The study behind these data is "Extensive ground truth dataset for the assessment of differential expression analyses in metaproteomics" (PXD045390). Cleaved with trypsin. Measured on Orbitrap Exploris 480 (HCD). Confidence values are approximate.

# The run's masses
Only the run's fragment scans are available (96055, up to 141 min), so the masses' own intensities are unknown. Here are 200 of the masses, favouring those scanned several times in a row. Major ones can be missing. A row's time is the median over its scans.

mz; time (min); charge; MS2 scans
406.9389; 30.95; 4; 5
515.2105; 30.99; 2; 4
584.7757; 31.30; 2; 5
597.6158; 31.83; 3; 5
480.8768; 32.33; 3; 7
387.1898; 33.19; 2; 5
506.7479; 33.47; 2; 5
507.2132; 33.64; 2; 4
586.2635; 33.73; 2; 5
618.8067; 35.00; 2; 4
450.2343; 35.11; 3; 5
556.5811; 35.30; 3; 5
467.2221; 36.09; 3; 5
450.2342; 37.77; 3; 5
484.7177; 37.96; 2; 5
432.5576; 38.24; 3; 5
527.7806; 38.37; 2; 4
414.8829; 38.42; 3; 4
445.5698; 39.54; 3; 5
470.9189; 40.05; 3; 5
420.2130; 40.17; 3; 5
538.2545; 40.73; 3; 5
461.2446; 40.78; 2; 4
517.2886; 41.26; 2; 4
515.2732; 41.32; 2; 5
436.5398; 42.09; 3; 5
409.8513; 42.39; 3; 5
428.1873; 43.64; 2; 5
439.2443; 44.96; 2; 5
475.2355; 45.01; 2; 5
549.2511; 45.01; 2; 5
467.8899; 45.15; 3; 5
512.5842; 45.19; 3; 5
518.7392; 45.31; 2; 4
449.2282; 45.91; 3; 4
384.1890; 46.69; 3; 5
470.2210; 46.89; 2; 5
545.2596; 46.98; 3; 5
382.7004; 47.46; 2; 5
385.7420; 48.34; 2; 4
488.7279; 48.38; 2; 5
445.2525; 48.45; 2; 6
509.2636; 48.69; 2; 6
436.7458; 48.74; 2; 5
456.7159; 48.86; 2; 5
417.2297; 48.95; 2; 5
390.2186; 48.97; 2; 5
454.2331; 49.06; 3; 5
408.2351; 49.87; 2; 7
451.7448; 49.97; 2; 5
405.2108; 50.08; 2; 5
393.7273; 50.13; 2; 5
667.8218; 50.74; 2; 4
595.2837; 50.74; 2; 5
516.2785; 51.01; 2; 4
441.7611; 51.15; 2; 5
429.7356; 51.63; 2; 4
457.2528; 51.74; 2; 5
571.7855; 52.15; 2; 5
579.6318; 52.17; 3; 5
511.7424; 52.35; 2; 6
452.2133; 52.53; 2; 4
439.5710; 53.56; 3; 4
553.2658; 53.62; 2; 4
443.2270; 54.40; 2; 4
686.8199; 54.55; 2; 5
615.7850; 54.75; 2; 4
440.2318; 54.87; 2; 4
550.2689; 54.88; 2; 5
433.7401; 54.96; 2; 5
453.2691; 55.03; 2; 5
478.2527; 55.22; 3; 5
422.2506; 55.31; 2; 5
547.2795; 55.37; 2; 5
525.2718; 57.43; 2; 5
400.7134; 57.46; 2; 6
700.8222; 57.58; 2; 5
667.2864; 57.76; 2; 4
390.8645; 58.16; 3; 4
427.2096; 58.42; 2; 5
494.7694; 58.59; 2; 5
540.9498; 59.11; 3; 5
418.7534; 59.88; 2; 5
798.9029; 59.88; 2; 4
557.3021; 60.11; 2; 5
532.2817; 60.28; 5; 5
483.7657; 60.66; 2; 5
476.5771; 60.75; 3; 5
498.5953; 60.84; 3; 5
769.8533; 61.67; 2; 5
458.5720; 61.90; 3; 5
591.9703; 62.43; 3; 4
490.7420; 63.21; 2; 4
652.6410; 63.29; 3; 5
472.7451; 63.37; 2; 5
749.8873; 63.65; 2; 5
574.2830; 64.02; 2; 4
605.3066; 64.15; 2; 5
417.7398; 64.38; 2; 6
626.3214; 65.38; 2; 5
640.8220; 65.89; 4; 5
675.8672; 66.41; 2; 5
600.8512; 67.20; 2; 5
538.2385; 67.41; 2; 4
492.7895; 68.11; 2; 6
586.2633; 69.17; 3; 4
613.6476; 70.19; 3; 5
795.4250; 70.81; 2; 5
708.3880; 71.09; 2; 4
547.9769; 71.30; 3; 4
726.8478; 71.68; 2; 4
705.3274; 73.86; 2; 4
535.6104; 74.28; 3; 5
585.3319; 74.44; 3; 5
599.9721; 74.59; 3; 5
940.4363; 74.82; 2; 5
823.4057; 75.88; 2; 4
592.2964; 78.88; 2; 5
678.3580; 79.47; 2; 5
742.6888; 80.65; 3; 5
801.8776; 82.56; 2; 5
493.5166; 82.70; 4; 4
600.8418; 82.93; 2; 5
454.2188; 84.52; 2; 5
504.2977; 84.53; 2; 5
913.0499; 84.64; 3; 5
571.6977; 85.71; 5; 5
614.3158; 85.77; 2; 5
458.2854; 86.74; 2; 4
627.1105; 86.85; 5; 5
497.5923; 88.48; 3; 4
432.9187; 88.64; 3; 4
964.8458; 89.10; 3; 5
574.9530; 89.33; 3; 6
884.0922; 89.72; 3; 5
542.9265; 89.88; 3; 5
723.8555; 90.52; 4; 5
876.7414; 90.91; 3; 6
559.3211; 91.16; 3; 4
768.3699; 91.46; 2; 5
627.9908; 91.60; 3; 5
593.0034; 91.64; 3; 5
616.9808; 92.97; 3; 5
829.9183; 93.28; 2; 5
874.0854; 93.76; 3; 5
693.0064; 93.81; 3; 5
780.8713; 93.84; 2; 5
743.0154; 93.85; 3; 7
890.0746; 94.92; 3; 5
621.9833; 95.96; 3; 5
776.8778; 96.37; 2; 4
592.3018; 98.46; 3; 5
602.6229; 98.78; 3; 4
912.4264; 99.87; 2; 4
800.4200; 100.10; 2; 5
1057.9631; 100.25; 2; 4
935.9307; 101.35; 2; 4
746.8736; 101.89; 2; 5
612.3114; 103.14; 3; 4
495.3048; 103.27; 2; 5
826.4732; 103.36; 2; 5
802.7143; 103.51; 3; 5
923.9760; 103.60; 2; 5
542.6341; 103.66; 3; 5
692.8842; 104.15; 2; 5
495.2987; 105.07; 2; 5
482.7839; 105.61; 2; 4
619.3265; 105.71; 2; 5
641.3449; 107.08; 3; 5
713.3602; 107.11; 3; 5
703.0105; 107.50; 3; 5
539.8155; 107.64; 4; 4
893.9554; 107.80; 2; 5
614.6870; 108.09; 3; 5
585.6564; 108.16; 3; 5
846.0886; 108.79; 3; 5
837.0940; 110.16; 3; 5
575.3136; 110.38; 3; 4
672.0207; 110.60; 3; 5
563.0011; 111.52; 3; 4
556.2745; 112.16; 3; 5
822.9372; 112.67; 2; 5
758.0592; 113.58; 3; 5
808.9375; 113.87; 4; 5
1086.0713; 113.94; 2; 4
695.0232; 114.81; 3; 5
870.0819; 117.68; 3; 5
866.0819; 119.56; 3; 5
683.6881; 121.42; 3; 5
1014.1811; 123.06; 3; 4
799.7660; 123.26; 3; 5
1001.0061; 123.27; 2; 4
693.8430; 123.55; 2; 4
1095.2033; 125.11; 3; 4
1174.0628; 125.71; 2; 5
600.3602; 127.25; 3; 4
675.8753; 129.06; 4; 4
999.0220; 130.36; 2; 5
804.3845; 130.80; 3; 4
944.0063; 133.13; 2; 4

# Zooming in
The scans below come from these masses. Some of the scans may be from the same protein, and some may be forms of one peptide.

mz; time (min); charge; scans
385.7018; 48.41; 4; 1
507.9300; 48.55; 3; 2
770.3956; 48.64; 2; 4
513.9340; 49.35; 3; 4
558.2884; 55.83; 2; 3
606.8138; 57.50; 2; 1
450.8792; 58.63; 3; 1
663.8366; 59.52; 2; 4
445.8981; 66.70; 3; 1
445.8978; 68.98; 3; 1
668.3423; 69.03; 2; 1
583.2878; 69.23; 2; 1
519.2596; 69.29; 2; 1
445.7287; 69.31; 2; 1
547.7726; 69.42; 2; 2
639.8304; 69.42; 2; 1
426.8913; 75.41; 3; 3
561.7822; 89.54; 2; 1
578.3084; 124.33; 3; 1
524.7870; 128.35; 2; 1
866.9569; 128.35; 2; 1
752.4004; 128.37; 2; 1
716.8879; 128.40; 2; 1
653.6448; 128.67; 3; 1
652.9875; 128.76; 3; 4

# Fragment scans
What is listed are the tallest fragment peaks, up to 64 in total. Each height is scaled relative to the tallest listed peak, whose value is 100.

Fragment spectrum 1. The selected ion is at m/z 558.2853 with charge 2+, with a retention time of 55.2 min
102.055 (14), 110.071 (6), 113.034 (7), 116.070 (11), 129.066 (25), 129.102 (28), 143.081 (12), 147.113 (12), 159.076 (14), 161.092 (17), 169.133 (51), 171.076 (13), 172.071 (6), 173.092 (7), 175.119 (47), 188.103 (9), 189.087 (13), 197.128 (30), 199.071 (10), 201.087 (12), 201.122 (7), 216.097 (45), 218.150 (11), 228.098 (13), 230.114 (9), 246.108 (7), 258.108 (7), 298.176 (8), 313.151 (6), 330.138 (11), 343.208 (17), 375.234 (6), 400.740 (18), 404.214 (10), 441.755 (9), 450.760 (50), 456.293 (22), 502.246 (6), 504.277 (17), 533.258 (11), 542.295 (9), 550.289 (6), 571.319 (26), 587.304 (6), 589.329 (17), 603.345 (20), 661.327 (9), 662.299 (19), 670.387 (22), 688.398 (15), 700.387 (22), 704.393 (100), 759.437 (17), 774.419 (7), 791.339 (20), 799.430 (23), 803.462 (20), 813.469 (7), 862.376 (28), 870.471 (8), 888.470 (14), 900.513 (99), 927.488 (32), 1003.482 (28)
Peak identities: 175.119 (y(1)); 343.208 (y(3)); 456.293 (y(4)); 571.319 (y(5)); 670.387 (y(6)); 799.430 (y(7)); 870.471 (y(8)); 927.488 (y(9)); 189.087 (b(2)); 246.108 (b(3)); 171.076 (b(2)-H2O); 228.098 (b(3)-H2O); 161.092 (a(2)); 230.114 (int. TGA); 258.108 (int. GAE); 102.055 (imm E)
Putative peptide: STGAEVDIPAR (confidence 99%)
From: DNA-binding protein HRL53 (P02348, Rhizobium leguminosarum)

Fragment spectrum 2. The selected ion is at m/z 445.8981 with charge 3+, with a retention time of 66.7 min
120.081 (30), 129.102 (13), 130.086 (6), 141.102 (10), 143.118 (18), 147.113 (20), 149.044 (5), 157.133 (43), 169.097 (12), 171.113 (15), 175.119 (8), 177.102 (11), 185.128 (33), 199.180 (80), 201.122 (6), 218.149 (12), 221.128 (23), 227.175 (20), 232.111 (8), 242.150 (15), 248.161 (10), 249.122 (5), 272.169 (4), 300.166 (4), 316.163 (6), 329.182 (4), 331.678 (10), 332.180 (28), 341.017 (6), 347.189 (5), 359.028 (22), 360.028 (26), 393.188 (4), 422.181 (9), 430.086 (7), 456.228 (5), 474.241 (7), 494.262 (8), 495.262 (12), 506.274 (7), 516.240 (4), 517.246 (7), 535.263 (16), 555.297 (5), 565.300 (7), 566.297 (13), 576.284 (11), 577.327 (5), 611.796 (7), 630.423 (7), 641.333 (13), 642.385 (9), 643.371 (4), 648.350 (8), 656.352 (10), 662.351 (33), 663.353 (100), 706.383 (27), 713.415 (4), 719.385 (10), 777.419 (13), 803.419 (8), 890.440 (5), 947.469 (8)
Peak identities: 175.119 (y(1)); 456.228 (y(3)); 555.297 (y(4)); 656.352 (y(5)); 803.419 (y(6)); 890.440 (y(7)); 947.469 (y(8)); 474.241 (y(8)(2+)); 576.284 (y(10)(2+)); 611.796 (y(11)(2+)); 185.128 (b(2)); 242.150 (b(3)); 157.133 (a(2)); 120.081 (imm F)
Putative peptide: LAGFGSFTVSH[Carbamidomethyl]R (confidence 75%)
From: DNA-binding protein HRL53 (P02348, Rhizobium leguminosarum), if the peptide is right

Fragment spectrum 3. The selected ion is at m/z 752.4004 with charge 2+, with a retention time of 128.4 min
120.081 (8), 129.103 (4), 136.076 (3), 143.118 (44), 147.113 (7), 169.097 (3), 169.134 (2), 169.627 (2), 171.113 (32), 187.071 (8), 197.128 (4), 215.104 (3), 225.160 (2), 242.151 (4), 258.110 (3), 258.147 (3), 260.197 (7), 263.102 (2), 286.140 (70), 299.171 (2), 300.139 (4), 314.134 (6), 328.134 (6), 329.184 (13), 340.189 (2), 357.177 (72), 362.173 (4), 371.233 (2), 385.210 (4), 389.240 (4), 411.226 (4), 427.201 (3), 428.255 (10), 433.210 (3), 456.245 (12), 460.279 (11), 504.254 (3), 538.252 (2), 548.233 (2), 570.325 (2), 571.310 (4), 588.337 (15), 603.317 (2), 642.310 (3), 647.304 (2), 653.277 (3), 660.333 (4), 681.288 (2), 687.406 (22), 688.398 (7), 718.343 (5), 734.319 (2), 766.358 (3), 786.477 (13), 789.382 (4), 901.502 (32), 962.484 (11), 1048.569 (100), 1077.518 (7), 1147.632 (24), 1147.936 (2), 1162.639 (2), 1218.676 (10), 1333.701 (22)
Peak identities: 147.113 (y(1)); 260.197 (y(2)); 389.240 (y(3)); 460.279 (y(4)); 588.337 (y(5)); 687.406 (y(6)); 786.477 (y(7)); 901.502 (y(8)); 1048.569 (y(9)); 1147.632 (y(10)); 1218.676 (y(11)); 1333.701 (y(12)); 171.113 (b(2)); 286.140 (b(3)); 357.177 (b(4)); 456.245 (b(5)); 603.317 (b(6)); 718.343 (b(7)); 129.103 (y(1)-H2O); 371.233 (y(3)-H2O); 570.325 (y(5)-H2O); 571.310 (y(5)-NH3); 143.118 (a(2)); 258.147 (a(3)); 329.184 (a(4)); 428.255 (a(5)); 187.071 (int. DA); 215.104 (int. VD); 263.102 (int. FD); 299.171 (int. VQA); 362.173 (int. VFD); 385.210 (int. VDAV); 433.210 (int. DAVF); 120.081 (imm F)
Putative peptide: AVDAVFDVVQAELK (confidence 90%)
From: DNA-binding protein HRL53 (P02348, Rhizobium leguminosarum)

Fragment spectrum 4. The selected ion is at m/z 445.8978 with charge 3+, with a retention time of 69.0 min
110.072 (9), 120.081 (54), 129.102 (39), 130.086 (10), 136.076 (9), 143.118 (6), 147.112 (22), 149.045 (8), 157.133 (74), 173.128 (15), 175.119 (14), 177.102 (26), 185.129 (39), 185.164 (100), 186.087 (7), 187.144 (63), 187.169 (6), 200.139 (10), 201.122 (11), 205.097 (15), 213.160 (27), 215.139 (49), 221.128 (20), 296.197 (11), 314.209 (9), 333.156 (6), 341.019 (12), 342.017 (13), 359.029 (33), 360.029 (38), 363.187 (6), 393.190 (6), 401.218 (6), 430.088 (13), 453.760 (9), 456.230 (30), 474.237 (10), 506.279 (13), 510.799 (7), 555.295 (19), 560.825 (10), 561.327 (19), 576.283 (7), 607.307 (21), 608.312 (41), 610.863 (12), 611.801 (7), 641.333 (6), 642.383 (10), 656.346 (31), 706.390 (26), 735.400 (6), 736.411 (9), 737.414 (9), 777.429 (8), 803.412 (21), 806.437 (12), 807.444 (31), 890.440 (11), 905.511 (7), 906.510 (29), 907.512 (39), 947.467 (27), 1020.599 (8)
Peak identities: 175.119 (y(1)); 456.230 (y(3)); 555.295 (y(4)); 656.346 (y(5)); 803.412 (y(6)); 890.440 (y(7)); 947.467 (y(8)); 474.237 (y(8)(2+)); 576.283 (y(10)(2+)); 611.801 (y(11)(2+)); 185.129 (b(2)); 157.133 (a(2)); 333.156 (int. AGFG); 110.072 (imm H); 120.081 (imm F)
Putative peptide: LAGFGSFTVSH[Carbamidomethyl]R (confidence 75%)
From: DNA-binding protein HRL53 (P02348, Rhizobium leguminosarum), if the peptide is right

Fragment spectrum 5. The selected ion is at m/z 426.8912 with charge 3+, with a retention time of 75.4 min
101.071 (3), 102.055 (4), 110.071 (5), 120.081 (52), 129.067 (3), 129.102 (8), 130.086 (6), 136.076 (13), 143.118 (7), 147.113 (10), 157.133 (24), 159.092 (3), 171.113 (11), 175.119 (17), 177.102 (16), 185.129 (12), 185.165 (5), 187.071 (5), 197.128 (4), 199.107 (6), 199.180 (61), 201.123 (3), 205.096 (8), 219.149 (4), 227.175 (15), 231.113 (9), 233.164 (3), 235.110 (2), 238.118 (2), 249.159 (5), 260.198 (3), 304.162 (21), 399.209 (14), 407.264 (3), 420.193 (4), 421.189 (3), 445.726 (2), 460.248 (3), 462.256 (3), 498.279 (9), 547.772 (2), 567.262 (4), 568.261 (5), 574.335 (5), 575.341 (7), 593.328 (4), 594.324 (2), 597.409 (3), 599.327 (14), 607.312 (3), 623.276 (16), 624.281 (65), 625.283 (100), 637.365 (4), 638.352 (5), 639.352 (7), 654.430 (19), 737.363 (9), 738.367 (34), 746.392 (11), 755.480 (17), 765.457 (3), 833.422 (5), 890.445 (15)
Peak identities: 175.119 (y(1)); 399.209 (y(3)); 498.279 (y(4)); 599.327 (y(5)); 746.392 (y(6)); 833.422 (y(7)); 890.445 (y(8)); 445.726 (y(8)(2+)); 547.772 (y(10)(2+)); 185.129 (b(2)); 157.133 (a(2)); 110.071 (imm H); 120.081 (imm F)
Putative peptide: LAGFGSFTVSHR (confidence 99%)
From: DNA-binding protein HRL53 (P02348, Rhizobium leguminosarum)

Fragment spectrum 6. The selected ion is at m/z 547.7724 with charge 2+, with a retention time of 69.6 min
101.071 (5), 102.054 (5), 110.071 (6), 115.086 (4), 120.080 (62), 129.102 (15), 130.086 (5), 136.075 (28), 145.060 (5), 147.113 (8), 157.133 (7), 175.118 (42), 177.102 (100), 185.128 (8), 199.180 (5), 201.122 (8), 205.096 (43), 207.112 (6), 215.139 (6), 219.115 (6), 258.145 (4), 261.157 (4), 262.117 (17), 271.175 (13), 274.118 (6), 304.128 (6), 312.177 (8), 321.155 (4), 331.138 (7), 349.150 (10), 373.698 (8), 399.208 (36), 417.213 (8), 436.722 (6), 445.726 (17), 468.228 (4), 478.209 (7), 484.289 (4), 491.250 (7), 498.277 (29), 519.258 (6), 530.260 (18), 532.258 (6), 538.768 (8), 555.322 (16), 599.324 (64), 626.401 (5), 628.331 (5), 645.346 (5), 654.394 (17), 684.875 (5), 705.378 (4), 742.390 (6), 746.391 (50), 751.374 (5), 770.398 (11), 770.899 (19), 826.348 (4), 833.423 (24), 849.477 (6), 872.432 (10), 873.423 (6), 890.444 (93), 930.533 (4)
Against scan 5, the neutral mass is about 184.12 Da lighter. Shared peaks include scan 5's y(1), y(3), y(4), y(5), y(6), y(7), y(8) and y(8)(2+).
Peak identities: 175.118 (y(1)); 312.177 (y(2)); 399.208 (y(3)); 498.277 (y(4)); 599.324 (y(5)); 746.391 (y(6)); 373.698 (y(6)(2+)); 833.423 (y(7)); 417.213 (y(7)(2+)); 890.444 (y(8)); 445.726 (y(8)(2+)); 519.258 (y(9)(2+)); 205.096 (b(2)); 262.117 (b(3)); 349.150 (b(4)); 872.432 (y(8)-H2O); 873.423 (y(8)-NH3); 436.722 (y(8)-H2O(2+)); 331.138 (b(4)-H2O); 478.209 (b(5)-H2O); 177.102 (a(2)); 321.155 (a(4)); 538.768 (precursor-H2O(2+)); 145.060 (int. GS); 201.122 (int. TV); 110.071 (imm H); 120.080 (imm F)
Putative peptide: GFGSFTVSHR (confidence 99%)
From: DNA-binding protein HRL53 (P02348, Rhizobium leguminosarum)

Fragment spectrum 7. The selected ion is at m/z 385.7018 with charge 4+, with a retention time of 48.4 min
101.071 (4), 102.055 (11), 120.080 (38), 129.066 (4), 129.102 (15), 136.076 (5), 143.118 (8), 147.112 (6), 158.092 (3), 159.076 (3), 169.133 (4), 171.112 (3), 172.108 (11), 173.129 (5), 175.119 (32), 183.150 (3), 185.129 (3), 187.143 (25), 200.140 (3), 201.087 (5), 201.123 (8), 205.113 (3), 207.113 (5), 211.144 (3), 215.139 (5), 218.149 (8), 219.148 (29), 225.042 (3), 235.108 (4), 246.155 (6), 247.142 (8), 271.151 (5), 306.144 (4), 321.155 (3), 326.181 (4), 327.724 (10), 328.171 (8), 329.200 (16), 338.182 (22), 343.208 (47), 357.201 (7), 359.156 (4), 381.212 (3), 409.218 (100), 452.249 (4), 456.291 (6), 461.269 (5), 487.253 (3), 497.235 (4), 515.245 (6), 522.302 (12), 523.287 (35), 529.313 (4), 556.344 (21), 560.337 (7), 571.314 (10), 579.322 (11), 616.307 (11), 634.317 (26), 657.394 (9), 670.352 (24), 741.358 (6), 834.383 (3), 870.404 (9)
Compared with scan 1, the neutral mass is about 424.22 Da heavier. Recurring here: scan 1's y(1), y(3), y(4) and y(5).
Peak identities: 175.119 (y(1)); 246.155 (y(2)); 343.208 (y(3)); 172.108 (y(3)(2+)); 456.291 (y(4)); 571.314 (y(5)); 328.171 (b(3)); 741.358 (b(8)); 870.404 (b(9)); 158.092 (y(1)-NH3); 326.181 (y(3)-NH3); 102.055 (imm E)
Putative peptide: GRNPSTGAEVDIPAR (confidence 99%)
From: DNA-binding protein HRL53 (P02348, Rhizobium leguminosarum)
Further peaks fit a co-eluting peptide: FKAETGIAYR/3 at m/z 385.88, with 338.182 (y(2)); 409.218 (y(3)); 522.302 (y(4)); 579.322 (y(5)); 634.317 (b(6))

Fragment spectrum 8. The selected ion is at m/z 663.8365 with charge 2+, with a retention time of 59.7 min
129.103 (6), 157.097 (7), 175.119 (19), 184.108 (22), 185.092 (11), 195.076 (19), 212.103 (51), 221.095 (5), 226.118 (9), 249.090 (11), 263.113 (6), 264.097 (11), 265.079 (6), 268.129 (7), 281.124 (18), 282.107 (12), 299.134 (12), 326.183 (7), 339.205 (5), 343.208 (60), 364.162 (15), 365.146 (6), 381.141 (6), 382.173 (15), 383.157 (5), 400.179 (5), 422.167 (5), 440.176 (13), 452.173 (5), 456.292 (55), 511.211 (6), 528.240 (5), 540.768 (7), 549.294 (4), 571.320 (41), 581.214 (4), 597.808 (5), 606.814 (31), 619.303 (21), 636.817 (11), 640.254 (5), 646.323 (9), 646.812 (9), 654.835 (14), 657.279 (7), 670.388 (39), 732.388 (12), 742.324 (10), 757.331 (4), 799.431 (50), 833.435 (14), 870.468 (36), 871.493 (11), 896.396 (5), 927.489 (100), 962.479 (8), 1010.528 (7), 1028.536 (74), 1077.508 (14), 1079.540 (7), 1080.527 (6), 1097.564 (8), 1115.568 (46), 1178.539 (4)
Relative to scan 1, the neutral mass is about 211.10 Da heavier. Recurring here: scan 1's y(1), y(3), y(4), y(5), y(6), y(7), y(8) and y(9). Moved by the same mass: scan 1's b(2) to 400.179 (b(4) here).
Peak identities: 175.119 (y(1)); 343.208 (y(3)); 456.292 (y(4)); 571.320 (y(5)); 670.388 (y(6)); 799.431 (y(7)); 870.468 (y(8)); 927.489 (y(9)); 1028.536 (y(10)); 1115.568 (y(11)); 606.814 (y(12)(2+)); 212.103 (b(2)); 299.134 (b(3)); 400.179 (b(4)); 528.240 (b(6)); 657.279 (b(7)); 326.183 (y(3)-NH3); 1010.528 (y(10)-H2O); 1097.564 (y(11)-H2O); 597.808 (y(12)-H2O(2+)); 195.076 (b(2)-NH3); 281.124 (b(3)-H2O); 282.107 (b(3)-NH3); 382.173 (b(4)-H2O); 383.157 (b(4)-NH3); 440.176 (b(5)-NH3); 511.211 (b(6)-NH3); 640.254 (b(7)-NH3); 184.108 (a(2)); 654.835 (precursor-H2O(2+)); 157.097 (int. PS-CO); 185.092 (int. PS)
Putative peptide: NPSTGAEVDIPAR (confidence 99%)
From: DNA-binding protein HRL53 (P02348, Rhizobium leguminosarum)
Further peaks fit a co-eluting peptide: M[Oxidation]TDETISEIDR/2 at m/z 663.30, with 249.090 (b(2)); 619.303 (y(5)); 732.388 (y(6)); 833.435 (y(7)); 962.479 (y(8)); 1077.508 (y(9))

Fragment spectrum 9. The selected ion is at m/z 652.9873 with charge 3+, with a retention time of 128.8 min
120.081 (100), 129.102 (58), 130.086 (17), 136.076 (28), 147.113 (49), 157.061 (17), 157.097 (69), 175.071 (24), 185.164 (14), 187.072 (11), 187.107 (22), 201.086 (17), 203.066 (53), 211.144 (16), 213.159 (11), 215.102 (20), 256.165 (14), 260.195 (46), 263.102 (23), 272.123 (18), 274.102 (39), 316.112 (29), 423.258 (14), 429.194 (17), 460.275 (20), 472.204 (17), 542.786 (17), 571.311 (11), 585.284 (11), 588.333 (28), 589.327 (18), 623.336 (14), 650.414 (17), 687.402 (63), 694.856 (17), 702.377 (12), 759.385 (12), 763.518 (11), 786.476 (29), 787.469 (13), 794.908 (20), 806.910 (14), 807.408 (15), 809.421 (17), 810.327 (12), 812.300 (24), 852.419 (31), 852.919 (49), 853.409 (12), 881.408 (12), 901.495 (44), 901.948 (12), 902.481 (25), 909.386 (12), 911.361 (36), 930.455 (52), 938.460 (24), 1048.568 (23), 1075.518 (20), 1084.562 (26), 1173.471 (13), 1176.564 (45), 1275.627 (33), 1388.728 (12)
Compared with scan 3, the neutral mass is about 453.15 Da heavier. Shared peaks include that scan's y(1), y(2), y(4), y(5), y(6), y(7), y(8) and y(9). Shifted by that mass: that scan's b(4) to 810.327 (b(9) here), b(5) to 909.386 (b(10) here).
Peak identities: 147.113 (y(1)); 260.195 (y(2)); 460.275 (y(4)); 588.333 (y(5)); 687.402 (y(6)); 786.476 (y(7)); 901.495 (y(8)); 1048.568 (y(9)); 806.910 (y(15)(2+)); 203.066 (b(2)); 274.102 (b(3)); 810.327 (b(9)); 909.386 (b(10)); 129.102 (y(1)-H2O); 130.086 (y(1)-NH3); 571.311 (y(5)-NH3); 175.071 (a(2)); 120.081 (imm F); 807.408 (y(15)(2+) 13C)
Putative peptide: SDAASAVDAVFDVVQAELK with a sodium ion in place of a proton (+21.982 Da); the site is not settled (confidence 90%)
From: DNA-binding protein HRL53 (P02348, Rhizobium leguminosarum)

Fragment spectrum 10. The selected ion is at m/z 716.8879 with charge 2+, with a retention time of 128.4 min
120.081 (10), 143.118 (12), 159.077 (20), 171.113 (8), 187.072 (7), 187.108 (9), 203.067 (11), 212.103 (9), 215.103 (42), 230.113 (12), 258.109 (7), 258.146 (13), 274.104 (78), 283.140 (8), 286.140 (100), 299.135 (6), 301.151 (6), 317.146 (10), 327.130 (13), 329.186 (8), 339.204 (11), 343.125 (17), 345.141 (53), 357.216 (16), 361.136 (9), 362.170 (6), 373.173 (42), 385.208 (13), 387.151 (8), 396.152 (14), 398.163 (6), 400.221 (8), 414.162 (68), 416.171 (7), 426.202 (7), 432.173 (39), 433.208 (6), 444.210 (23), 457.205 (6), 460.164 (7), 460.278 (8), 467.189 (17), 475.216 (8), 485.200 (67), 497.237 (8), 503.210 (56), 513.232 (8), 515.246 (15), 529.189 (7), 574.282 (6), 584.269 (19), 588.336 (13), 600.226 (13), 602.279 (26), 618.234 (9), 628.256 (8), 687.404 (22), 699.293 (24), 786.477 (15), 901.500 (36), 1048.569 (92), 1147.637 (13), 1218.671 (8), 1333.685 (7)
Relative to scan 3, the neutral mass is about 71.03 Da lighter. Recurring here: that scan's y(4), y(5), y(6), y(7), y(8), y(9), y(10) and y(11).
Peak identities: 460.278 (y(4)); 588.336 (y(5)); 687.404 (y(6)); 786.477 (y(7)); 901.500 (y(8)); 1048.569 (y(9)); 1147.637 (y(10)); 1218.671 (y(11)); 215.103 (b(2)); 286.140 (b(3)); 385.208 (b(4)); 187.108 (a(2)); 258.146 (a(3)); 357.216 (a(4)); 362.170 (int. VFD); 433.208 (int. DAVF); 120.081 (imm F)
Putative peptide: VDAVFDVVQAELK (confidence 98%)
From: DNA-binding protein HRL53 (P02348, Rhizobium leguminosarum)

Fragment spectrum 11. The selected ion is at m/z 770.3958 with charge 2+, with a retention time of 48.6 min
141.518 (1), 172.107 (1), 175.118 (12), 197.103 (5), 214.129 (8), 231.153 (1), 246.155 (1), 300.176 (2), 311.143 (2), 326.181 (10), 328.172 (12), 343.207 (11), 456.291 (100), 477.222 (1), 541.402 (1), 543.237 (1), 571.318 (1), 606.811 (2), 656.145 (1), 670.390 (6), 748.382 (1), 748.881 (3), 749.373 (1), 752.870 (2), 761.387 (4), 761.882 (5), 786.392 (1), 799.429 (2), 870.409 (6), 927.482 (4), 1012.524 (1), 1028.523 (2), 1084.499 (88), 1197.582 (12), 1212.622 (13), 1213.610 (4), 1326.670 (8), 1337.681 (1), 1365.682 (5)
Same neutral mass as scan 7, at another charge and at about the same time. Shared peaks include that scan's b(3), b(9), y(1), y(2), y(3), y(4) and y(5).
Peak identities: 175.118 (y(1)); 246.155 (y(2)); 343.207 (y(3)); 456.291 (y(4)); 571.318 (y(5)); 670.390 (y(6)); 799.429 (y(7)); 927.482 (y(9)); 1028.523 (y(10)); 1212.622 (y(12)); 606.811 (y(12)(2+)); 1326.670 (y(13)); 214.129 (b(2)); 328.172 (b(3)); 870.409 (b(9)); 1084.499 (b(11)); 1197.582 (b(12)); 1365.682 (b(14)); 326.181 (y(3)-NH3); 197.103 (b(2)-NH3); 311.143 (b(3)-NH3); 300.176 (a(3)); 1337.681 (a(14)); 761.387 (precursor-H2O(2+)); 761.882 (precursor-NH3(2+)); 543.237 (int. PSTGAE)
Putative peptide: GRNPSTGAEVDIPAR (confidence 99%)
From: DNA-binding protein HRL53 (P02348, Rhizobium leguminosarum)

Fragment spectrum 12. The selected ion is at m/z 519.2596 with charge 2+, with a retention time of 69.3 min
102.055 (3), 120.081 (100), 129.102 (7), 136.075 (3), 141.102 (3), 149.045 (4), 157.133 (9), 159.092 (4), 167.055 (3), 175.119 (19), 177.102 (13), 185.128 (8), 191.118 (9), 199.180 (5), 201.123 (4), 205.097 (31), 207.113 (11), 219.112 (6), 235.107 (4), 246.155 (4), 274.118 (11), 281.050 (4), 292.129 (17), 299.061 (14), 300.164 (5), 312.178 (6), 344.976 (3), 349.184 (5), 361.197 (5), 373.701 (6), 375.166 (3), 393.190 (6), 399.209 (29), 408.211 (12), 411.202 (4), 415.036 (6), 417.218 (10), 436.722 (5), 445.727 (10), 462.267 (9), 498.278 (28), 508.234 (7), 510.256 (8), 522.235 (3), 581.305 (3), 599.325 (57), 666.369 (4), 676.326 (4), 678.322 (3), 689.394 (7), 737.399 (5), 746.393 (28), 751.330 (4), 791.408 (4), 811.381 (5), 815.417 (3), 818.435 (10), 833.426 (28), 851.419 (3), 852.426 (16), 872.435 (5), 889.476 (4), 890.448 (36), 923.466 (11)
Relative to scan 6, this peptide measures about 57.03 Da lighter. The peaks in common include scan 6's y(4), y(5), y(6), y(6)(2+), y(7), y(7)(2+), y(8) and y(8)(2+). Shifted by that mass: that scan's b(3) to 205.097 (b(2) here), b(4) to 292.129 (b(3) here).
Peak identities: 175.119 (y(1)); 312.178 (y(2)); 399.209 (y(3)); 498.278 (y(4)); 599.325 (y(5)); 300.164 (y(5)(2+)); 746.393 (y(6)); 373.701 (y(6)(2+)); 833.426 (y(7)); 417.218 (y(7)(2+)); 890.448 (y(8)); 445.727 (y(8)(2+)); 205.097 (b(2)); 292.129 (b(3)); 815.417 (y(7)-H2O); 408.211 (y(7)-H2O(2+)); 872.435 (y(8)-H2O); 436.722 (y(8)-H2O(2+)); 274.118 (b(3)-H2O); 522.235 (b(5)-H2O); 177.102 (a(2)); 510.256 (precursor-H2O(2+)); 201.123 (int. TV); 207.113 (int. SF-CO); 235.107 (int. SF); 120.081 (imm F)
Putative peptide: FGSFTVSHR (confidence 99%)
From: DNA-binding protein HRL53 (P02348, Rhizobium leguminosarum)

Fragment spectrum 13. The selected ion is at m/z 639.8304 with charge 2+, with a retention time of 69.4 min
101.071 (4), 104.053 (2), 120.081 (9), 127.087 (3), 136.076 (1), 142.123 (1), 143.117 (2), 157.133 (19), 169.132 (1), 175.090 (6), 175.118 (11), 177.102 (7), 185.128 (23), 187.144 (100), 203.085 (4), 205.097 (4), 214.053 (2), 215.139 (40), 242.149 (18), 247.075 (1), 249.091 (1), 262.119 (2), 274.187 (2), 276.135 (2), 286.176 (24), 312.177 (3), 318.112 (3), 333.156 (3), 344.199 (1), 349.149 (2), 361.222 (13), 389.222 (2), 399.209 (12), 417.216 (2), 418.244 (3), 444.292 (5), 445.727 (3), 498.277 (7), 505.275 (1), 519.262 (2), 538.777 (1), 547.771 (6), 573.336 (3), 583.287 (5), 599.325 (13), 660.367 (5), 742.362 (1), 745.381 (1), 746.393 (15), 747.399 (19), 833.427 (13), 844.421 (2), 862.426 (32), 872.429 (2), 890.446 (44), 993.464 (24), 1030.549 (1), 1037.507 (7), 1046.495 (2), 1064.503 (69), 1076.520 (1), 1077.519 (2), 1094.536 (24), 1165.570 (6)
Same neutral mass as scan 5, in a different charge state, but 6 min earlier. Shared peaks include that scan's y(3), y(4), y(5), y(6), y(7), y(8), y(8)(2+) and y(10)(2+).
Peak identities: 175.118 (y(1)); 312.177 (y(2)); 399.209 (y(3)); 498.277 (y(4)); 599.325 (y(5)); 746.393 (y(6)); 833.427 (y(7)); 417.216 (y(7)(2+)); 890.446 (y(8)); 445.727 (y(8)(2+)); 1037.507 (y(9)); 519.262 (y(9)(2+)); 1094.536 (y(10)); 547.771 (y(10)(2+)); 1165.570 (y(11)); 583.287 (y(11)(2+)); 185.128 (b(2)); 242.149 (b(3)); 389.222 (b(4)); 872.429 (y(8)-H2O); 1076.520 (y(10)-H2O); 157.133 (a(2)); 361.222 (a(4)); 262.119 (int. GFG); 276.135 (int. AGF); 333.156 (int. AGFG); 349.149 (int. GFGS); 120.081 (imm F)
Putative peptide: LAGFGSFTVSHR (confidence 99%)
From: DNA-binding protein HRL53 (P02348, Rhizobium leguminosarum)

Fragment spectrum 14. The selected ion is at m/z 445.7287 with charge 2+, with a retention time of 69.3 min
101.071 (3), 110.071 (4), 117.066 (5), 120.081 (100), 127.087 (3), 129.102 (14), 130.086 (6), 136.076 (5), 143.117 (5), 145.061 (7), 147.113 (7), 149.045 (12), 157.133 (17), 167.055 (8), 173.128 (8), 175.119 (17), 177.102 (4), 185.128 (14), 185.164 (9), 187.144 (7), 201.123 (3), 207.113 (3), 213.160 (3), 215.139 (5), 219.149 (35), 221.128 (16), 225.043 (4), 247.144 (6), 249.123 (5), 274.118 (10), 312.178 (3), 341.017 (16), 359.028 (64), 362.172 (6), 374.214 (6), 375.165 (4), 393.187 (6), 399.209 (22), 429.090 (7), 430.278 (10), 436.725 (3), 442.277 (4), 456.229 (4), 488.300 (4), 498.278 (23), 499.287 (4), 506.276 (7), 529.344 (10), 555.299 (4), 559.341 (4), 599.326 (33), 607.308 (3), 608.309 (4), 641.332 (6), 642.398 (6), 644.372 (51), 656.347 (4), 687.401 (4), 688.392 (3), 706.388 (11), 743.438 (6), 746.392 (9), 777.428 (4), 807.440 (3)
Compared with scan 12, the neutral mass is about 147.06 Da lighter. Recurring here: that scan's y(1), y(2), y(3), y(4), y(5) and y(6).
Peak identities: 175.119 (y(1)); 312.178 (y(2)); 399.209 (y(3)); 498.278 (y(4)); 599.326 (y(5)); 746.392 (y(6)); 145.061 (b(2)); 274.118 (b(3)-H2O); 375.165 (b(4)-H2O); 117.066 (a(2)); 436.725 (precursor-H2O(2+)); 110.071 (imm H); 120.081 (imm F)
Putative peptide: GSFTVSHR (confidence 99%)
From: DNA-binding protein HRL53 (P02348, Rhizobium leguminosarum)

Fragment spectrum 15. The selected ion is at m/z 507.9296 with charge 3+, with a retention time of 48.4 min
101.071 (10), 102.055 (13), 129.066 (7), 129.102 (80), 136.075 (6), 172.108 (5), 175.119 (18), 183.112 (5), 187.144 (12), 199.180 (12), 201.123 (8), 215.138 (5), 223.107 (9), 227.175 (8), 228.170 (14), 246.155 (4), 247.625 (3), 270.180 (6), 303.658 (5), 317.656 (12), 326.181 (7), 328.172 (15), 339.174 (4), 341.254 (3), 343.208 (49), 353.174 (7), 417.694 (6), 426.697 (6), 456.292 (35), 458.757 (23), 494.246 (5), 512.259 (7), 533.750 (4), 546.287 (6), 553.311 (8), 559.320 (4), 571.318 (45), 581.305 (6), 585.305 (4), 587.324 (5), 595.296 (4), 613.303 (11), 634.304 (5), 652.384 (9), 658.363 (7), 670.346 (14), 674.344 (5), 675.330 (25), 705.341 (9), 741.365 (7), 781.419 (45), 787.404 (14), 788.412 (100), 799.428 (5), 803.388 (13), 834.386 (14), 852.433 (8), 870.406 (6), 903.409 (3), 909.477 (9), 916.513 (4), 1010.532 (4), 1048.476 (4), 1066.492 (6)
Peak identities: no assignments
Putative peptide: unidentified

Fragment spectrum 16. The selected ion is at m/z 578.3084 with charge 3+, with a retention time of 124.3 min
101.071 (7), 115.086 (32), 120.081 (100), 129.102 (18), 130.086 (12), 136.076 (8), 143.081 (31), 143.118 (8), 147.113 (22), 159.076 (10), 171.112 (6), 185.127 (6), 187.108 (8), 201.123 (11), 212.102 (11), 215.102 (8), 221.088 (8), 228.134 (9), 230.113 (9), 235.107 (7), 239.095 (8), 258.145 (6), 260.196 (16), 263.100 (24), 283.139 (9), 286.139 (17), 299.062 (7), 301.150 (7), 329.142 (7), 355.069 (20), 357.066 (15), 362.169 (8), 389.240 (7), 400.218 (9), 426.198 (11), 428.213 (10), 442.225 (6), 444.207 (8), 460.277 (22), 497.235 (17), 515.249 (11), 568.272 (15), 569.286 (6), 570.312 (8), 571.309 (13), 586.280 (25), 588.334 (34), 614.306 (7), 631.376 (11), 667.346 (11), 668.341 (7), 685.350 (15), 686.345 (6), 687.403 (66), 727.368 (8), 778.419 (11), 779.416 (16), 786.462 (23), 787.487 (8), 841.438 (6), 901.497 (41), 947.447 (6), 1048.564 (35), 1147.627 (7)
Against scan 3, this peptide measures about 229.12 Da heavier. Shared peaks include that scan's y(2), y(3), y(4), y(5), y(6), y(8), y(9) and y(10). Shifted by that mass: that scan's b(3) to 515.249 (b(6) here), b(5) to 685.350 (b(8) here), b(7) to 947.447 (b(10) here).
Peak identities: 147.113 (y(1)); 260.196 (y(2)); 389.240 (y(3)); 460.277 (y(4)); 588.334 (y(5)); 687.403 (y(6)); 901.497 (y(8)); 1048.564 (y(9)); 1147.627 (y(10)); 667.346 (y(12)(2+)); 143.081 (b(2)); 230.113 (b(3)); 301.150 (b(4)); 400.218 (b(5)); 515.249 (b(6)); 586.280 (b(7)); 685.350 (b(8)); 947.447 (b(10)); 129.102 (y(1)-H2O); 130.086 (y(1)-NH3); 571.309 (y(5)-NH3); 212.102 (b(3)-H2O); 283.139 (b(4)-H2O); 497.235 (b(6)-H2O); 568.272 (b(7)-H2O); 115.086 (a(2)); 143.118 (int. AV-CO); 159.076 (int. AS); 171.112 (int. AV); 187.108 (int. VD-CO); 215.102 (int. VD); 228.134 (int. VQ); 235.107 (int. FD-CO); 258.145 (int. SAV); 263.100 (int. FD); 286.139 (int. AVD); 362.169 (int. VFD); 428.213 (int. VQAE); 101.071 (imm Q); 120.081 (imm F)
Putative peptide: AASAVDAVFDVVQAELK (confidence 99%)
From: DNA-binding protein HRL53 (P02348, Rhizobium leguminosarum)

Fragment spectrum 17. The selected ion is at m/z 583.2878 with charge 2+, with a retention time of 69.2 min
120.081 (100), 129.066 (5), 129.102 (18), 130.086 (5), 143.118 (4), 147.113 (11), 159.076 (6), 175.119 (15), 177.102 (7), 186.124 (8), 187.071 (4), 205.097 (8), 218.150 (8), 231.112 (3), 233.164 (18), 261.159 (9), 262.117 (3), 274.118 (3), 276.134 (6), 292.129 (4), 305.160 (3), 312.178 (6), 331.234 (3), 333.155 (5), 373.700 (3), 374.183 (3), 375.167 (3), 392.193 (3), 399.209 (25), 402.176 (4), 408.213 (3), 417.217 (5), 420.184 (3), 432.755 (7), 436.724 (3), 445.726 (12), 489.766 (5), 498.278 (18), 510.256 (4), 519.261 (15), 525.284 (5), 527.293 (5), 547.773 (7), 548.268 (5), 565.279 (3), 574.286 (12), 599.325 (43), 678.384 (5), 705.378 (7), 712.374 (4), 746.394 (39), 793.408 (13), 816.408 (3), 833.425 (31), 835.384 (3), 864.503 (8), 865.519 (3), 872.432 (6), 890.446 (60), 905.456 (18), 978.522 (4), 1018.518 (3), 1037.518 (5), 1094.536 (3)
Compared with scan 6, the neutral mass is about 71.03 Da heavier. The peaks in common include scan 6's y(5), y(6), y(6)(2+), y(7), y(7)(2+), y(8), y(8)(2+) and y(9)(2+). Shifted by that mass: that scan's b(2) to 276.134 (b(3) here), b(3) to 333.155 (b(4) here), b(4) to 420.184 (b(5) here).
Peak identities: 175.119 (y(1)); 312.178 (y(2)); 399.209 (y(3)); 498.278 (y(4)); 599.325 (y(5)); 746.394 (y(6)); 373.700 (y(6)(2+)); 833.425 (y(7)); 417.217 (y(7)(2+)); 890.446 (y(8)); 445.726 (y(8)(2+)); 1037.518 (y(9)); 519.261 (y(9)(2+)); 1094.536 (y(10)); 547.773 (y(10)(2+)); 129.066 (b(2)); 276.134 (b(3)); 333.155 (b(4)); 420.184 (b(5)); 408.213 (y(7)-H2O(2+)); 872.432 (y(8)-H2O); 436.724 (y(8)-H2O(2+)); 510.256 (y(9)-H2O(2+)); 402.176 (b(5)-H2O); 305.160 (a(4)); 392.193 (a(5)); 574.286 (precursor-H2O(2+)); 177.102 (int. GF-CO); 205.097 (int. GF); 262.117 (int. GFG); 274.118 (int. FGS-H2O); 292.129 (int. FGS); 120.081 (imm F)
Putative peptide: AGFGSFTVSHR (confidence 99%)
From: DNA-binding protein HRL53 (P02348, Rhizobium leguminosarum)

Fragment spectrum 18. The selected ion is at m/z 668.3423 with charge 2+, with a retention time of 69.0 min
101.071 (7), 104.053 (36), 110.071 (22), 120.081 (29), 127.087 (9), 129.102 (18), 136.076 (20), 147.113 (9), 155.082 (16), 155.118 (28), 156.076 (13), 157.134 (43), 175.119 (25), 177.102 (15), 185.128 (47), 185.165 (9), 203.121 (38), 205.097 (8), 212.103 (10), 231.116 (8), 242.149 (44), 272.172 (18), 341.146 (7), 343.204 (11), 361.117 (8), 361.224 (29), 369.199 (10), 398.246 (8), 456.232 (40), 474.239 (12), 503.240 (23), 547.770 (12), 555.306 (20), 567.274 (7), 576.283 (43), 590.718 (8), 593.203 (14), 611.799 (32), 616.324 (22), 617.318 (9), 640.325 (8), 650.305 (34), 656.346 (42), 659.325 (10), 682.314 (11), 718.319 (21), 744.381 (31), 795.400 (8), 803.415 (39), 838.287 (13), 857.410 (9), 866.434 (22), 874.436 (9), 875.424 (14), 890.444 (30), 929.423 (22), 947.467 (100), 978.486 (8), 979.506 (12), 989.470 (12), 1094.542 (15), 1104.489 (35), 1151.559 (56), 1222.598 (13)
Against scan 5, the neutral mass is about 57.02 Da heavier. Shared peaks include scan 5's b(2) and y(1). Shifted by that mass: that scan's y(3) to 456.232, y(5) to 656.346, y(6) to 803.415, y(7) to 890.444, y(8) to 947.467.
Peak identities: 175.119 (y(1)); 369.199 (y(2)); 456.232 (y(3)); 656.346 (y(5)); 803.415 (y(6)); 890.444 (y(7)); 947.467 (y(8)); 474.239 (y(8)(2+)); 1094.542 (y(9)); 547.770 (y(9)(2+)); 1151.559 (y(10)); 576.283 (y(10)(2+)); 1222.598 (y(11)); 611.799 (y(11)(2+)); 185.128 (b(2)); 242.149 (b(3)); 567.274 (y(10)-H2O(2+)); 157.134 (a(2)); 177.102 (int. GF-CO); 205.097 (int. GF); 110.071 (imm H); 120.081 (imm F)
Putative peptide: LAGFGSFTVSH[Carbamidomethyl]R (confidence 90%)
From: DNA-binding protein HRL53 (P02348, Rhizobium leguminosarum)

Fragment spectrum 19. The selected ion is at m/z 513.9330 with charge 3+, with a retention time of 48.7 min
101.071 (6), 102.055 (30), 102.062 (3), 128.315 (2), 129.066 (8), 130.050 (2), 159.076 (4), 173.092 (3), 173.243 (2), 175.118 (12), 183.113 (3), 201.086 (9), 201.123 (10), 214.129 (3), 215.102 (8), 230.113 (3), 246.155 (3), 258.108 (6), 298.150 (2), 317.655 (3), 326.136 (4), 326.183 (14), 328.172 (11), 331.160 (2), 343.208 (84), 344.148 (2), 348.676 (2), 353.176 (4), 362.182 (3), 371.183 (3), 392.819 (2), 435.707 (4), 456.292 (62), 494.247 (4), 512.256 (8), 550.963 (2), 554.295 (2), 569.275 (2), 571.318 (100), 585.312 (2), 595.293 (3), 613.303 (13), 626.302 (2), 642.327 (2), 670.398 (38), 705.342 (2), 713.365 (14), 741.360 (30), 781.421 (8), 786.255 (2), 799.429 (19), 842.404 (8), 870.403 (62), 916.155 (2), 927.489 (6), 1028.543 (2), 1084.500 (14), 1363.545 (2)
The same neutral mass as scan 11, at another charge and at about the same time. Recurring here: scan 11's y(1), y(2), y(3), y(4), y(5), y(7), y(9) and y(10).
Peak identities: 175.118 (y(1)); 246.155 (y(2)); 343.208 (y(3)); 456.292 (y(4)); 571.318 (y(5)); 799.429 (y(7)); 927.489 (y(9)); 1028.543 (y(10)); 214.129 (b(2)); 328.172 (b(3)); 512.256 (b(5)); 613.303 (b(6)); 741.360 (b(8)); 371.183 (b(8)(2+)); 870.403 (b(9)); 435.707 (b(9)(2+)); 1084.500 (b(11)); 326.183 (y(3)-NH3); 554.295 (y(5)-NH3); 781.421 (y(7)-H2O); 494.247 (b(5)-H2O); 595.293 (b(6)-H2O); 298.150 (b(6)-H2O(2+)); 362.182 (b(8)-H2O(2+)); 585.312 (a(6)); 713.365 (a(8)); 842.404 (a(9)); 101.071 (int. GA-CO); 129.066 (int. GA); 159.076 (int. TG); 173.092 (int. AE-CO); 201.086 (int. AE); 215.102 (int. VD); 230.113 (int. TGA); 258.108 (int. GAE); 102.055 (imm E)
Putative peptide: GRNPSTGAEVDIPAR (confidence 99%)
From: DNA-binding protein HRL53 (P02348, Rhizobium leguminosarum)

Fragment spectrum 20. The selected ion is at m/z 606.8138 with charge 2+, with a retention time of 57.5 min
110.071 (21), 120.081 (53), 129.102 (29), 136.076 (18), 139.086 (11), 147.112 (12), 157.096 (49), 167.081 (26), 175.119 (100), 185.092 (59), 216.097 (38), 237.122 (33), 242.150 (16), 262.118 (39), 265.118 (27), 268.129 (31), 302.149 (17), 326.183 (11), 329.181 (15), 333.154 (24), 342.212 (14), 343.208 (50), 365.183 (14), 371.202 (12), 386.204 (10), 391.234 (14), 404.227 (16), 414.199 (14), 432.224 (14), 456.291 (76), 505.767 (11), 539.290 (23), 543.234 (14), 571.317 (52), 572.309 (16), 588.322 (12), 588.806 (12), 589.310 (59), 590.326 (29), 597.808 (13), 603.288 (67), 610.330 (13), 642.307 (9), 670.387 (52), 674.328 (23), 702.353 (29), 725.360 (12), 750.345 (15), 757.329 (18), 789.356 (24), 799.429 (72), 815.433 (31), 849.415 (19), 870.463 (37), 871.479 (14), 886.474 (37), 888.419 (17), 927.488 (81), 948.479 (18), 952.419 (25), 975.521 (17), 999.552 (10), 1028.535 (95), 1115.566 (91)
Relative to scan 1, the neutral mass is about 97.06 Da heavier. Shared peaks include that scan's y(1), y(3), y(4), y(5), y(6), y(7), y(8) and y(9).
Peak identities: 175.119 (y(1)); 343.208 (y(3)); 456.291 (y(4)); 571.317 (y(5)); 670.387 (y(6)); 799.429 (y(7)); 870.463 (y(8)); 927.488 (y(9)); 1028.535 (y(10)); 1115.566 (y(11)); 185.092 (b(2)); 414.199 (b(5)); 543.234 (b(6)); 642.307 (b(7)); 757.329 (b(8)); 326.183 (y(3)-NH3); 505.767 (y(10)-H2O(2+)); 167.081 (b(2)-H2O); 268.129 (b(3)-H2O); 157.096 (a(2)); 386.204 (a(5)); 597.808 (precursor-H2O(2+))
Putative peptide: PSTGAEVDIPAR (confidence 99%)
From: DNA-binding protein HRL53 (P02348, Rhizobium leguminosarum)

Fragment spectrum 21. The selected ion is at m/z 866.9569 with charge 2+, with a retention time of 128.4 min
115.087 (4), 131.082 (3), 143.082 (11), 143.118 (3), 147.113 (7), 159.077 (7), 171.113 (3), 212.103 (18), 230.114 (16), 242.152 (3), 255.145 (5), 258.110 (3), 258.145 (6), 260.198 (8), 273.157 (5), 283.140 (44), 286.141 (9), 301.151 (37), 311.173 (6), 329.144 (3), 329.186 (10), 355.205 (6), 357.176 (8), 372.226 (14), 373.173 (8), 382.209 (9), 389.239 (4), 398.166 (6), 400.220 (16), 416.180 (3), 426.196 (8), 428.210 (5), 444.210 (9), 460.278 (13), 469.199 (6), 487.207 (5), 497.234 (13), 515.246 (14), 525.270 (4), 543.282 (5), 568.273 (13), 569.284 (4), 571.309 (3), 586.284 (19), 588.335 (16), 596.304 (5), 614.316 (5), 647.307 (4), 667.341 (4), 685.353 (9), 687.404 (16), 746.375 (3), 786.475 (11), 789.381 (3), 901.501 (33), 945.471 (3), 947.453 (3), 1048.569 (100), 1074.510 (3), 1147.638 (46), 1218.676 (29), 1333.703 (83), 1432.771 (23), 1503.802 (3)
The same neutral mass as scan 16, at another charge, but 4 min later. Recurring here: scan 16's y(2), y(3), y(4), y(5), y(6), y(8), y(9) and y(10).
Peak identities: 147.113 (y(1)); 260.198 (y(2)); 389.239 (y(3)); 460.278 (y(4)); 588.335 (y(5)); 687.404 (y(6)); 786.475 (y(7)); 901.501 (y(8)); 1048.569 (y(9)); 1147.638 (y(10)); 1218.676 (y(11)); 1333.703 (y(12)); 1432.771 (y(13)); 1503.802 (y(14)); 143.082 (b(2)); 230.114 (b(3)); 301.151 (b(4)); 400.220 (b(5)); 515.246 (b(6)); 586.284 (b(7)); 685.353 (b(8)); 947.453 (b(10)); 571.309 (y(5)-NH3); 212.103 (b(3)-H2O); 283.140 (b(4)-H2O); 382.209 (b(5)-H2O); 497.234 (b(6)-H2O); 568.273 (b(7)-H2O); 115.087 (a(2)); 273.157 (a(4)); 372.226 (a(5)); 131.082 (int. AS-CO); 143.118 (int. AV-CO); 159.077 (int. AS); 171.113 (int. AV); 258.145 (int. SAV); 286.141 (int. AVD); 329.144 (int. QAE); 357.176 (int. AVDA); 373.173 (int. SAVD)
Putative peptide: AASAVDAVFDVVQAELK (confidence 99%)
From: DNA-binding protein HRL53 (P02348, Rhizobium leguminosarum)

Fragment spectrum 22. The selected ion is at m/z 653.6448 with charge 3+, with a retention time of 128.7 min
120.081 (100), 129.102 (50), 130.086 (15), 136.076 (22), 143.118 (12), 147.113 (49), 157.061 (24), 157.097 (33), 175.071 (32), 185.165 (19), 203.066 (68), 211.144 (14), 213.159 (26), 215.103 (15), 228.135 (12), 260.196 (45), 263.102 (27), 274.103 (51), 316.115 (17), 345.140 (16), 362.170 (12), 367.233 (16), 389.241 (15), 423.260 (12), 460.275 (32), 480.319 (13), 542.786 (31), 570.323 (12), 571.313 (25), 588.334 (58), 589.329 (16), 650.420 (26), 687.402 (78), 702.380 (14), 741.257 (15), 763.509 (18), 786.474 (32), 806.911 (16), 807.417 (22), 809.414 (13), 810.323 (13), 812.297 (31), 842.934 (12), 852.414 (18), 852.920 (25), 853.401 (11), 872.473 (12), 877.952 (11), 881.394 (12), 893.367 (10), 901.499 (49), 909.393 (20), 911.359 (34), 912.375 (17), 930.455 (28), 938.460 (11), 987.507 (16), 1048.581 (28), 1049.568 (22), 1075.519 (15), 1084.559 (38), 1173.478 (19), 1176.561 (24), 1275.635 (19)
Relative to scan 9, the neutral mass is about 1.97 Da heavier. Recurring here: that scan's y(1), y(2), y(4), y(5), y(6), y(7), y(8) and y(9). Moved by the same mass: that scan's b(9) to 812.297, b(10) to 911.359.
Peak identities: 147.113 (y(1)); 260.196 (y(2)); 389.241 (y(3)); 460.275 (y(4)); 588.334 (y(5)); 687.402 (y(6)); 786.474 (y(7)); 901.499 (y(8)); 1048.581 (y(9)); 203.066 (b(2)); 274.103 (b(3)); 345.140 (b(4)); 741.257 (b(8)); 812.297 (b(9)); 911.359 (b(10)); 1173.478 (b(12)); 129.102 (y(1)-H2O); 130.086 (y(1)-NH3); 570.323 (y(5)-H2O); 571.313 (y(5)-NH3); 893.367 (b(10)-H2O); 175.071 (a(2)); 215.103 (int. DV); 228.135 (int. VQ); 263.102 (int. FD); 362.170 (int. VFD); 120.081 (imm F)
Putative peptide: SDAASAVDAVFDVVQAELK and an aluminium ion in place of three protons (+23.958 Da), position not fixed by the fragments (confidence 90%)
From: DNA-binding protein HRL53 (P02348, Rhizobium leguminosarum)

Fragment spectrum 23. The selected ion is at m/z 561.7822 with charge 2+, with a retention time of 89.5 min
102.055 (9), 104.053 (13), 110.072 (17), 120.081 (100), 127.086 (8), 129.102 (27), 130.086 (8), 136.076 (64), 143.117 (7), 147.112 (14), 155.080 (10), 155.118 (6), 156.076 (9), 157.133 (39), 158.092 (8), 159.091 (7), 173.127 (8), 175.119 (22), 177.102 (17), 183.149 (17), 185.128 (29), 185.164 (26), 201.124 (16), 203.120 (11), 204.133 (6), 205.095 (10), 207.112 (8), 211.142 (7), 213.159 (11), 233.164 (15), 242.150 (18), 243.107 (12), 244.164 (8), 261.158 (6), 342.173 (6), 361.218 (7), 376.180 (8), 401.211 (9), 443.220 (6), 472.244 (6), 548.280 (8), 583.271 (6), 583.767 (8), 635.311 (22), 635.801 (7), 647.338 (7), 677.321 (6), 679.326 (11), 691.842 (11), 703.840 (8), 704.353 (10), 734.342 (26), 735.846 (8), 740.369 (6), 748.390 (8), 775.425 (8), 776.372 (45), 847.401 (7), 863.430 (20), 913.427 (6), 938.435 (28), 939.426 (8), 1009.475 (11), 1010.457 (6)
Compared with scan 13, this peptide measures about 156.10 Da lighter. The peaks in common include scan 13's b(2) and b(3). Shifted by that mass: that scan's y(2) to 156.076 (y(1) here), y(3) to 243.107 (y(2) here), y(4) to 342.173 (y(3) here), y(5) to 443.220 (y(4) here), y(7) to 677.321 (y(6) here).
Peak identities: 156.076 (y(1)); 243.107 (y(2)); 342.173 (y(3)); 443.220 (y(4)); 677.321 (y(6)); 734.342 (y(7)); 938.435 (y(9)); 1009.475 (y(10)); 185.128 (b(2)); 242.150 (b(3)); 157.133 (a(2)); 110.072 (imm H); 120.081 (imm F)
Putative peptide: LAGFGSFTVSH (confidence 99%)
From: DNA-binding protein HRL53 (P02348, Rhizobium leguminosarum)

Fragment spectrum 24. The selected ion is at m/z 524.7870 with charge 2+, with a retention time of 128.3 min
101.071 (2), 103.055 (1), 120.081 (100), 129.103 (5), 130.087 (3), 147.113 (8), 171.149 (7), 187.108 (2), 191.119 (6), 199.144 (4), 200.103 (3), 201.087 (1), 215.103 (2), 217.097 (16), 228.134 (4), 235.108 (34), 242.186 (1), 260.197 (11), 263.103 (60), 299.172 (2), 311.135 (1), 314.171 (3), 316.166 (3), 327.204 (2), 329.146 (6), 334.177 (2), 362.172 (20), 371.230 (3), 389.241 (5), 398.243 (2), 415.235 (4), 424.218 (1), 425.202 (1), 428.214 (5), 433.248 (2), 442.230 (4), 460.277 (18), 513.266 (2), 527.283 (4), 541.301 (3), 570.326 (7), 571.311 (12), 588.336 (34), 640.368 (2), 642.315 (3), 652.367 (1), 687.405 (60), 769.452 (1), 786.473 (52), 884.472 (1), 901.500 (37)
Against scan 10, this peptide measures about 384.20 Da lighter. Shared peaks include that scan's y(4), y(5), y(6), y(7) and y(8).
Peak identities: 147.113 (y(1)); 260.197 (y(2)); 389.241 (y(3)); 460.277 (y(4)); 588.336 (y(5)); 687.405 (y(6)); 786.473 (y(7)); 901.500 (y(8)); 263.103 (b(2)); 362.172 (b(3)); 129.103 (y(1)-H2O); 130.087 (y(1)-NH3); 242.186 (y(2)-H2O); 371.230 (y(3)-H2O); 570.326 (y(5)-H2O); 571.311 (y(5)-NH3); 769.452 (y(7)-NH3); 884.472 (y(8)-NH3); 235.108 (a(2)); 334.177 (a(3)); 171.149 (int. VV-CO); 187.108 (int. DV-CO); 199.144 (int. VV); 200.103 (int. QA); 201.087 (int. AE); 215.103 (int. DV); 228.134 (int. VQ); 299.172 (int. VQA); 311.135 (int. QAE-H2O); 314.171 (int. DVV); 327.204 (int. VVQ); 329.146 (int. QAE); 398.243 (int. VVQA); 428.214 (int. VQAE); 442.230 (int. DVVQ); 101.071 (imm Q); 120.081 (imm F)
Putative peptide: FDVVQAELK (confidence 99%)
From: DNA-binding protein HRL53 (P02348, Rhizobium leguminosarum)

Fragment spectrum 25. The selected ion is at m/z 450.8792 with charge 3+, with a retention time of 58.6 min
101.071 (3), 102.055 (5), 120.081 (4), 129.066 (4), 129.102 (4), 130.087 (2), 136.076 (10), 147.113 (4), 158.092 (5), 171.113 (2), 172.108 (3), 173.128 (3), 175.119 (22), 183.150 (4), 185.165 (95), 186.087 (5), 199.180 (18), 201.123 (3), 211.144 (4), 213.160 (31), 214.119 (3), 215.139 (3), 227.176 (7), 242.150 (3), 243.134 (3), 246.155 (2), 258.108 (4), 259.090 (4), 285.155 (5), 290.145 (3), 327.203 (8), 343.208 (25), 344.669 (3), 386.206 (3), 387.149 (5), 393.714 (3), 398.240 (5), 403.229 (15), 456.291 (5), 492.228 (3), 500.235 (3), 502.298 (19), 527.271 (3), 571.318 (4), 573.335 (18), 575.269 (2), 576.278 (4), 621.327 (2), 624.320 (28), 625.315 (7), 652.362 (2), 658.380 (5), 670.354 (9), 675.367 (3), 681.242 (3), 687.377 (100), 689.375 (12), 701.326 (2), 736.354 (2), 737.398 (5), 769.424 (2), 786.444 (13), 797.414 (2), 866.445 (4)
Peak identities: 175.119 (y(1)); 246.155 (y(2)); 343.208 (y(3)); 172.108 (y(3)(2+)); 456.291 (y(4)); 571.318 (y(5)); 681.242 (b(7)); 158.092 (y(1)-NH3)
Putative peptide: NPSTGAEVDIPAR plus an aluminium ion in place of three protons (+23.958 Da), site not determined (confidence 40%)
From: DNA-binding protein HRL53 (P02348, Rhizobium leguminosarum), if the peptide is right

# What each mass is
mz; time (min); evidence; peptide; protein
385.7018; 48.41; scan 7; GRNPSTGAEVDIPAR; DNA-binding protein HRL53 (P02348)
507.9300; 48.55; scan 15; no label; -
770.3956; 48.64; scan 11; GRNPSTGAEVDIPAR; DNA-binding protein HRL53 (P02348)
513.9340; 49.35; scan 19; GRNPSTGAEVDIPAR; DNA-binding protein HRL53 (P02348)
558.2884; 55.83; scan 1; STGAEVDIPAR; DNA-binding protein HRL53 (P02348)
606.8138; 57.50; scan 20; PSTGAEVDIPAR; DNA-binding protein HRL53 (P02348)
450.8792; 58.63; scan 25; NPSTGAEVDIPAR + an aluminium ion in place of three protons (+23.958 Da) (site open) (only a guess); DNA-binding protein HRL53 (P02348), if the peptide is right
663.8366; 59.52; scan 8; NPSTGAEVDIPAR; DNA-binding protein HRL53 (P02348)
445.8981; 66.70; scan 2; LAGFGSFTVSH[Carbamidomethyl]R (uncertain); DNA-binding protein HRL53 (P02348), if the peptide is right
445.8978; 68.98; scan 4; LAGFGSFTVSH[Carbamidomethyl]R (uncertain); DNA-binding protein HRL53 (P02348), if the peptide is right
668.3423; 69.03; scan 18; LAGFGSFTVSH[Carbamidomethyl]R; DNA-binding protein HRL53 (P02348)
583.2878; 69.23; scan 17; AGFGSFTVSHR; DNA-binding protein HRL53 (P02348)
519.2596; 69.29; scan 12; FGSFTVSHR; DNA-binding protein HRL53 (P02348)
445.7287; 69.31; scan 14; GSFTVSHR; DNA-binding protein HRL53 (P02348)
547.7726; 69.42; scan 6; GFGSFTVSHR; DNA-binding protein HRL53 (P02348)
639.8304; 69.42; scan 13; LAGFGSFTVSHR; DNA-binding protein HRL53 (P02348)
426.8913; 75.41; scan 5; LAGFGSFTVSHR; DNA-binding protein HRL53 (P02348)
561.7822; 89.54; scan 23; LAGFGSFTVSH; DNA-binding protein HRL53 (P02348)
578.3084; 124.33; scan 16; AASAVDAVFDVVQAELK; DNA-binding protein HRL53 (P02348)
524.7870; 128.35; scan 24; FDVVQAELK; DNA-binding protein HRL53 (P02348)
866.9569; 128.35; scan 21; AASAVDAVFDVVQAELK; DNA-binding protein HRL53 (P02348)
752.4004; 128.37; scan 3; AVDAVFDVVQAELK; DNA-binding protein HRL53 (P02348)
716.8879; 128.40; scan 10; VDAVFDVVQAELK; DNA-binding protein HRL53 (P02348)
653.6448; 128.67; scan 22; SDAASAVDAVFDVVQAELK, carrying an aluminium ion in place of three protons (+23.958 Da) at an undetermined site; DNA-binding protein HRL53 (P02348)
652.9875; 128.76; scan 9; SDAASAVDAVFDVVQAELK with a sodium ion in place of a proton (+21.982 Da); the site is not settled; DNA-binding protein HRL53 (P02348)

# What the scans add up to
- Scans 1, 3, 5, 6, 7, 8, 9, 10, 11, 12, 13, 14, 16, 17, 18, 19, 20, 21, 22, 23 and 24: 15 peptides of DNA-binding protein HRL53 (P02348, Rhizobium leguminosarum). These scans cover residues 19-37, 44-55 and 60-74 of its 91 residues. Scans 2, 4 and 25 may belong here too.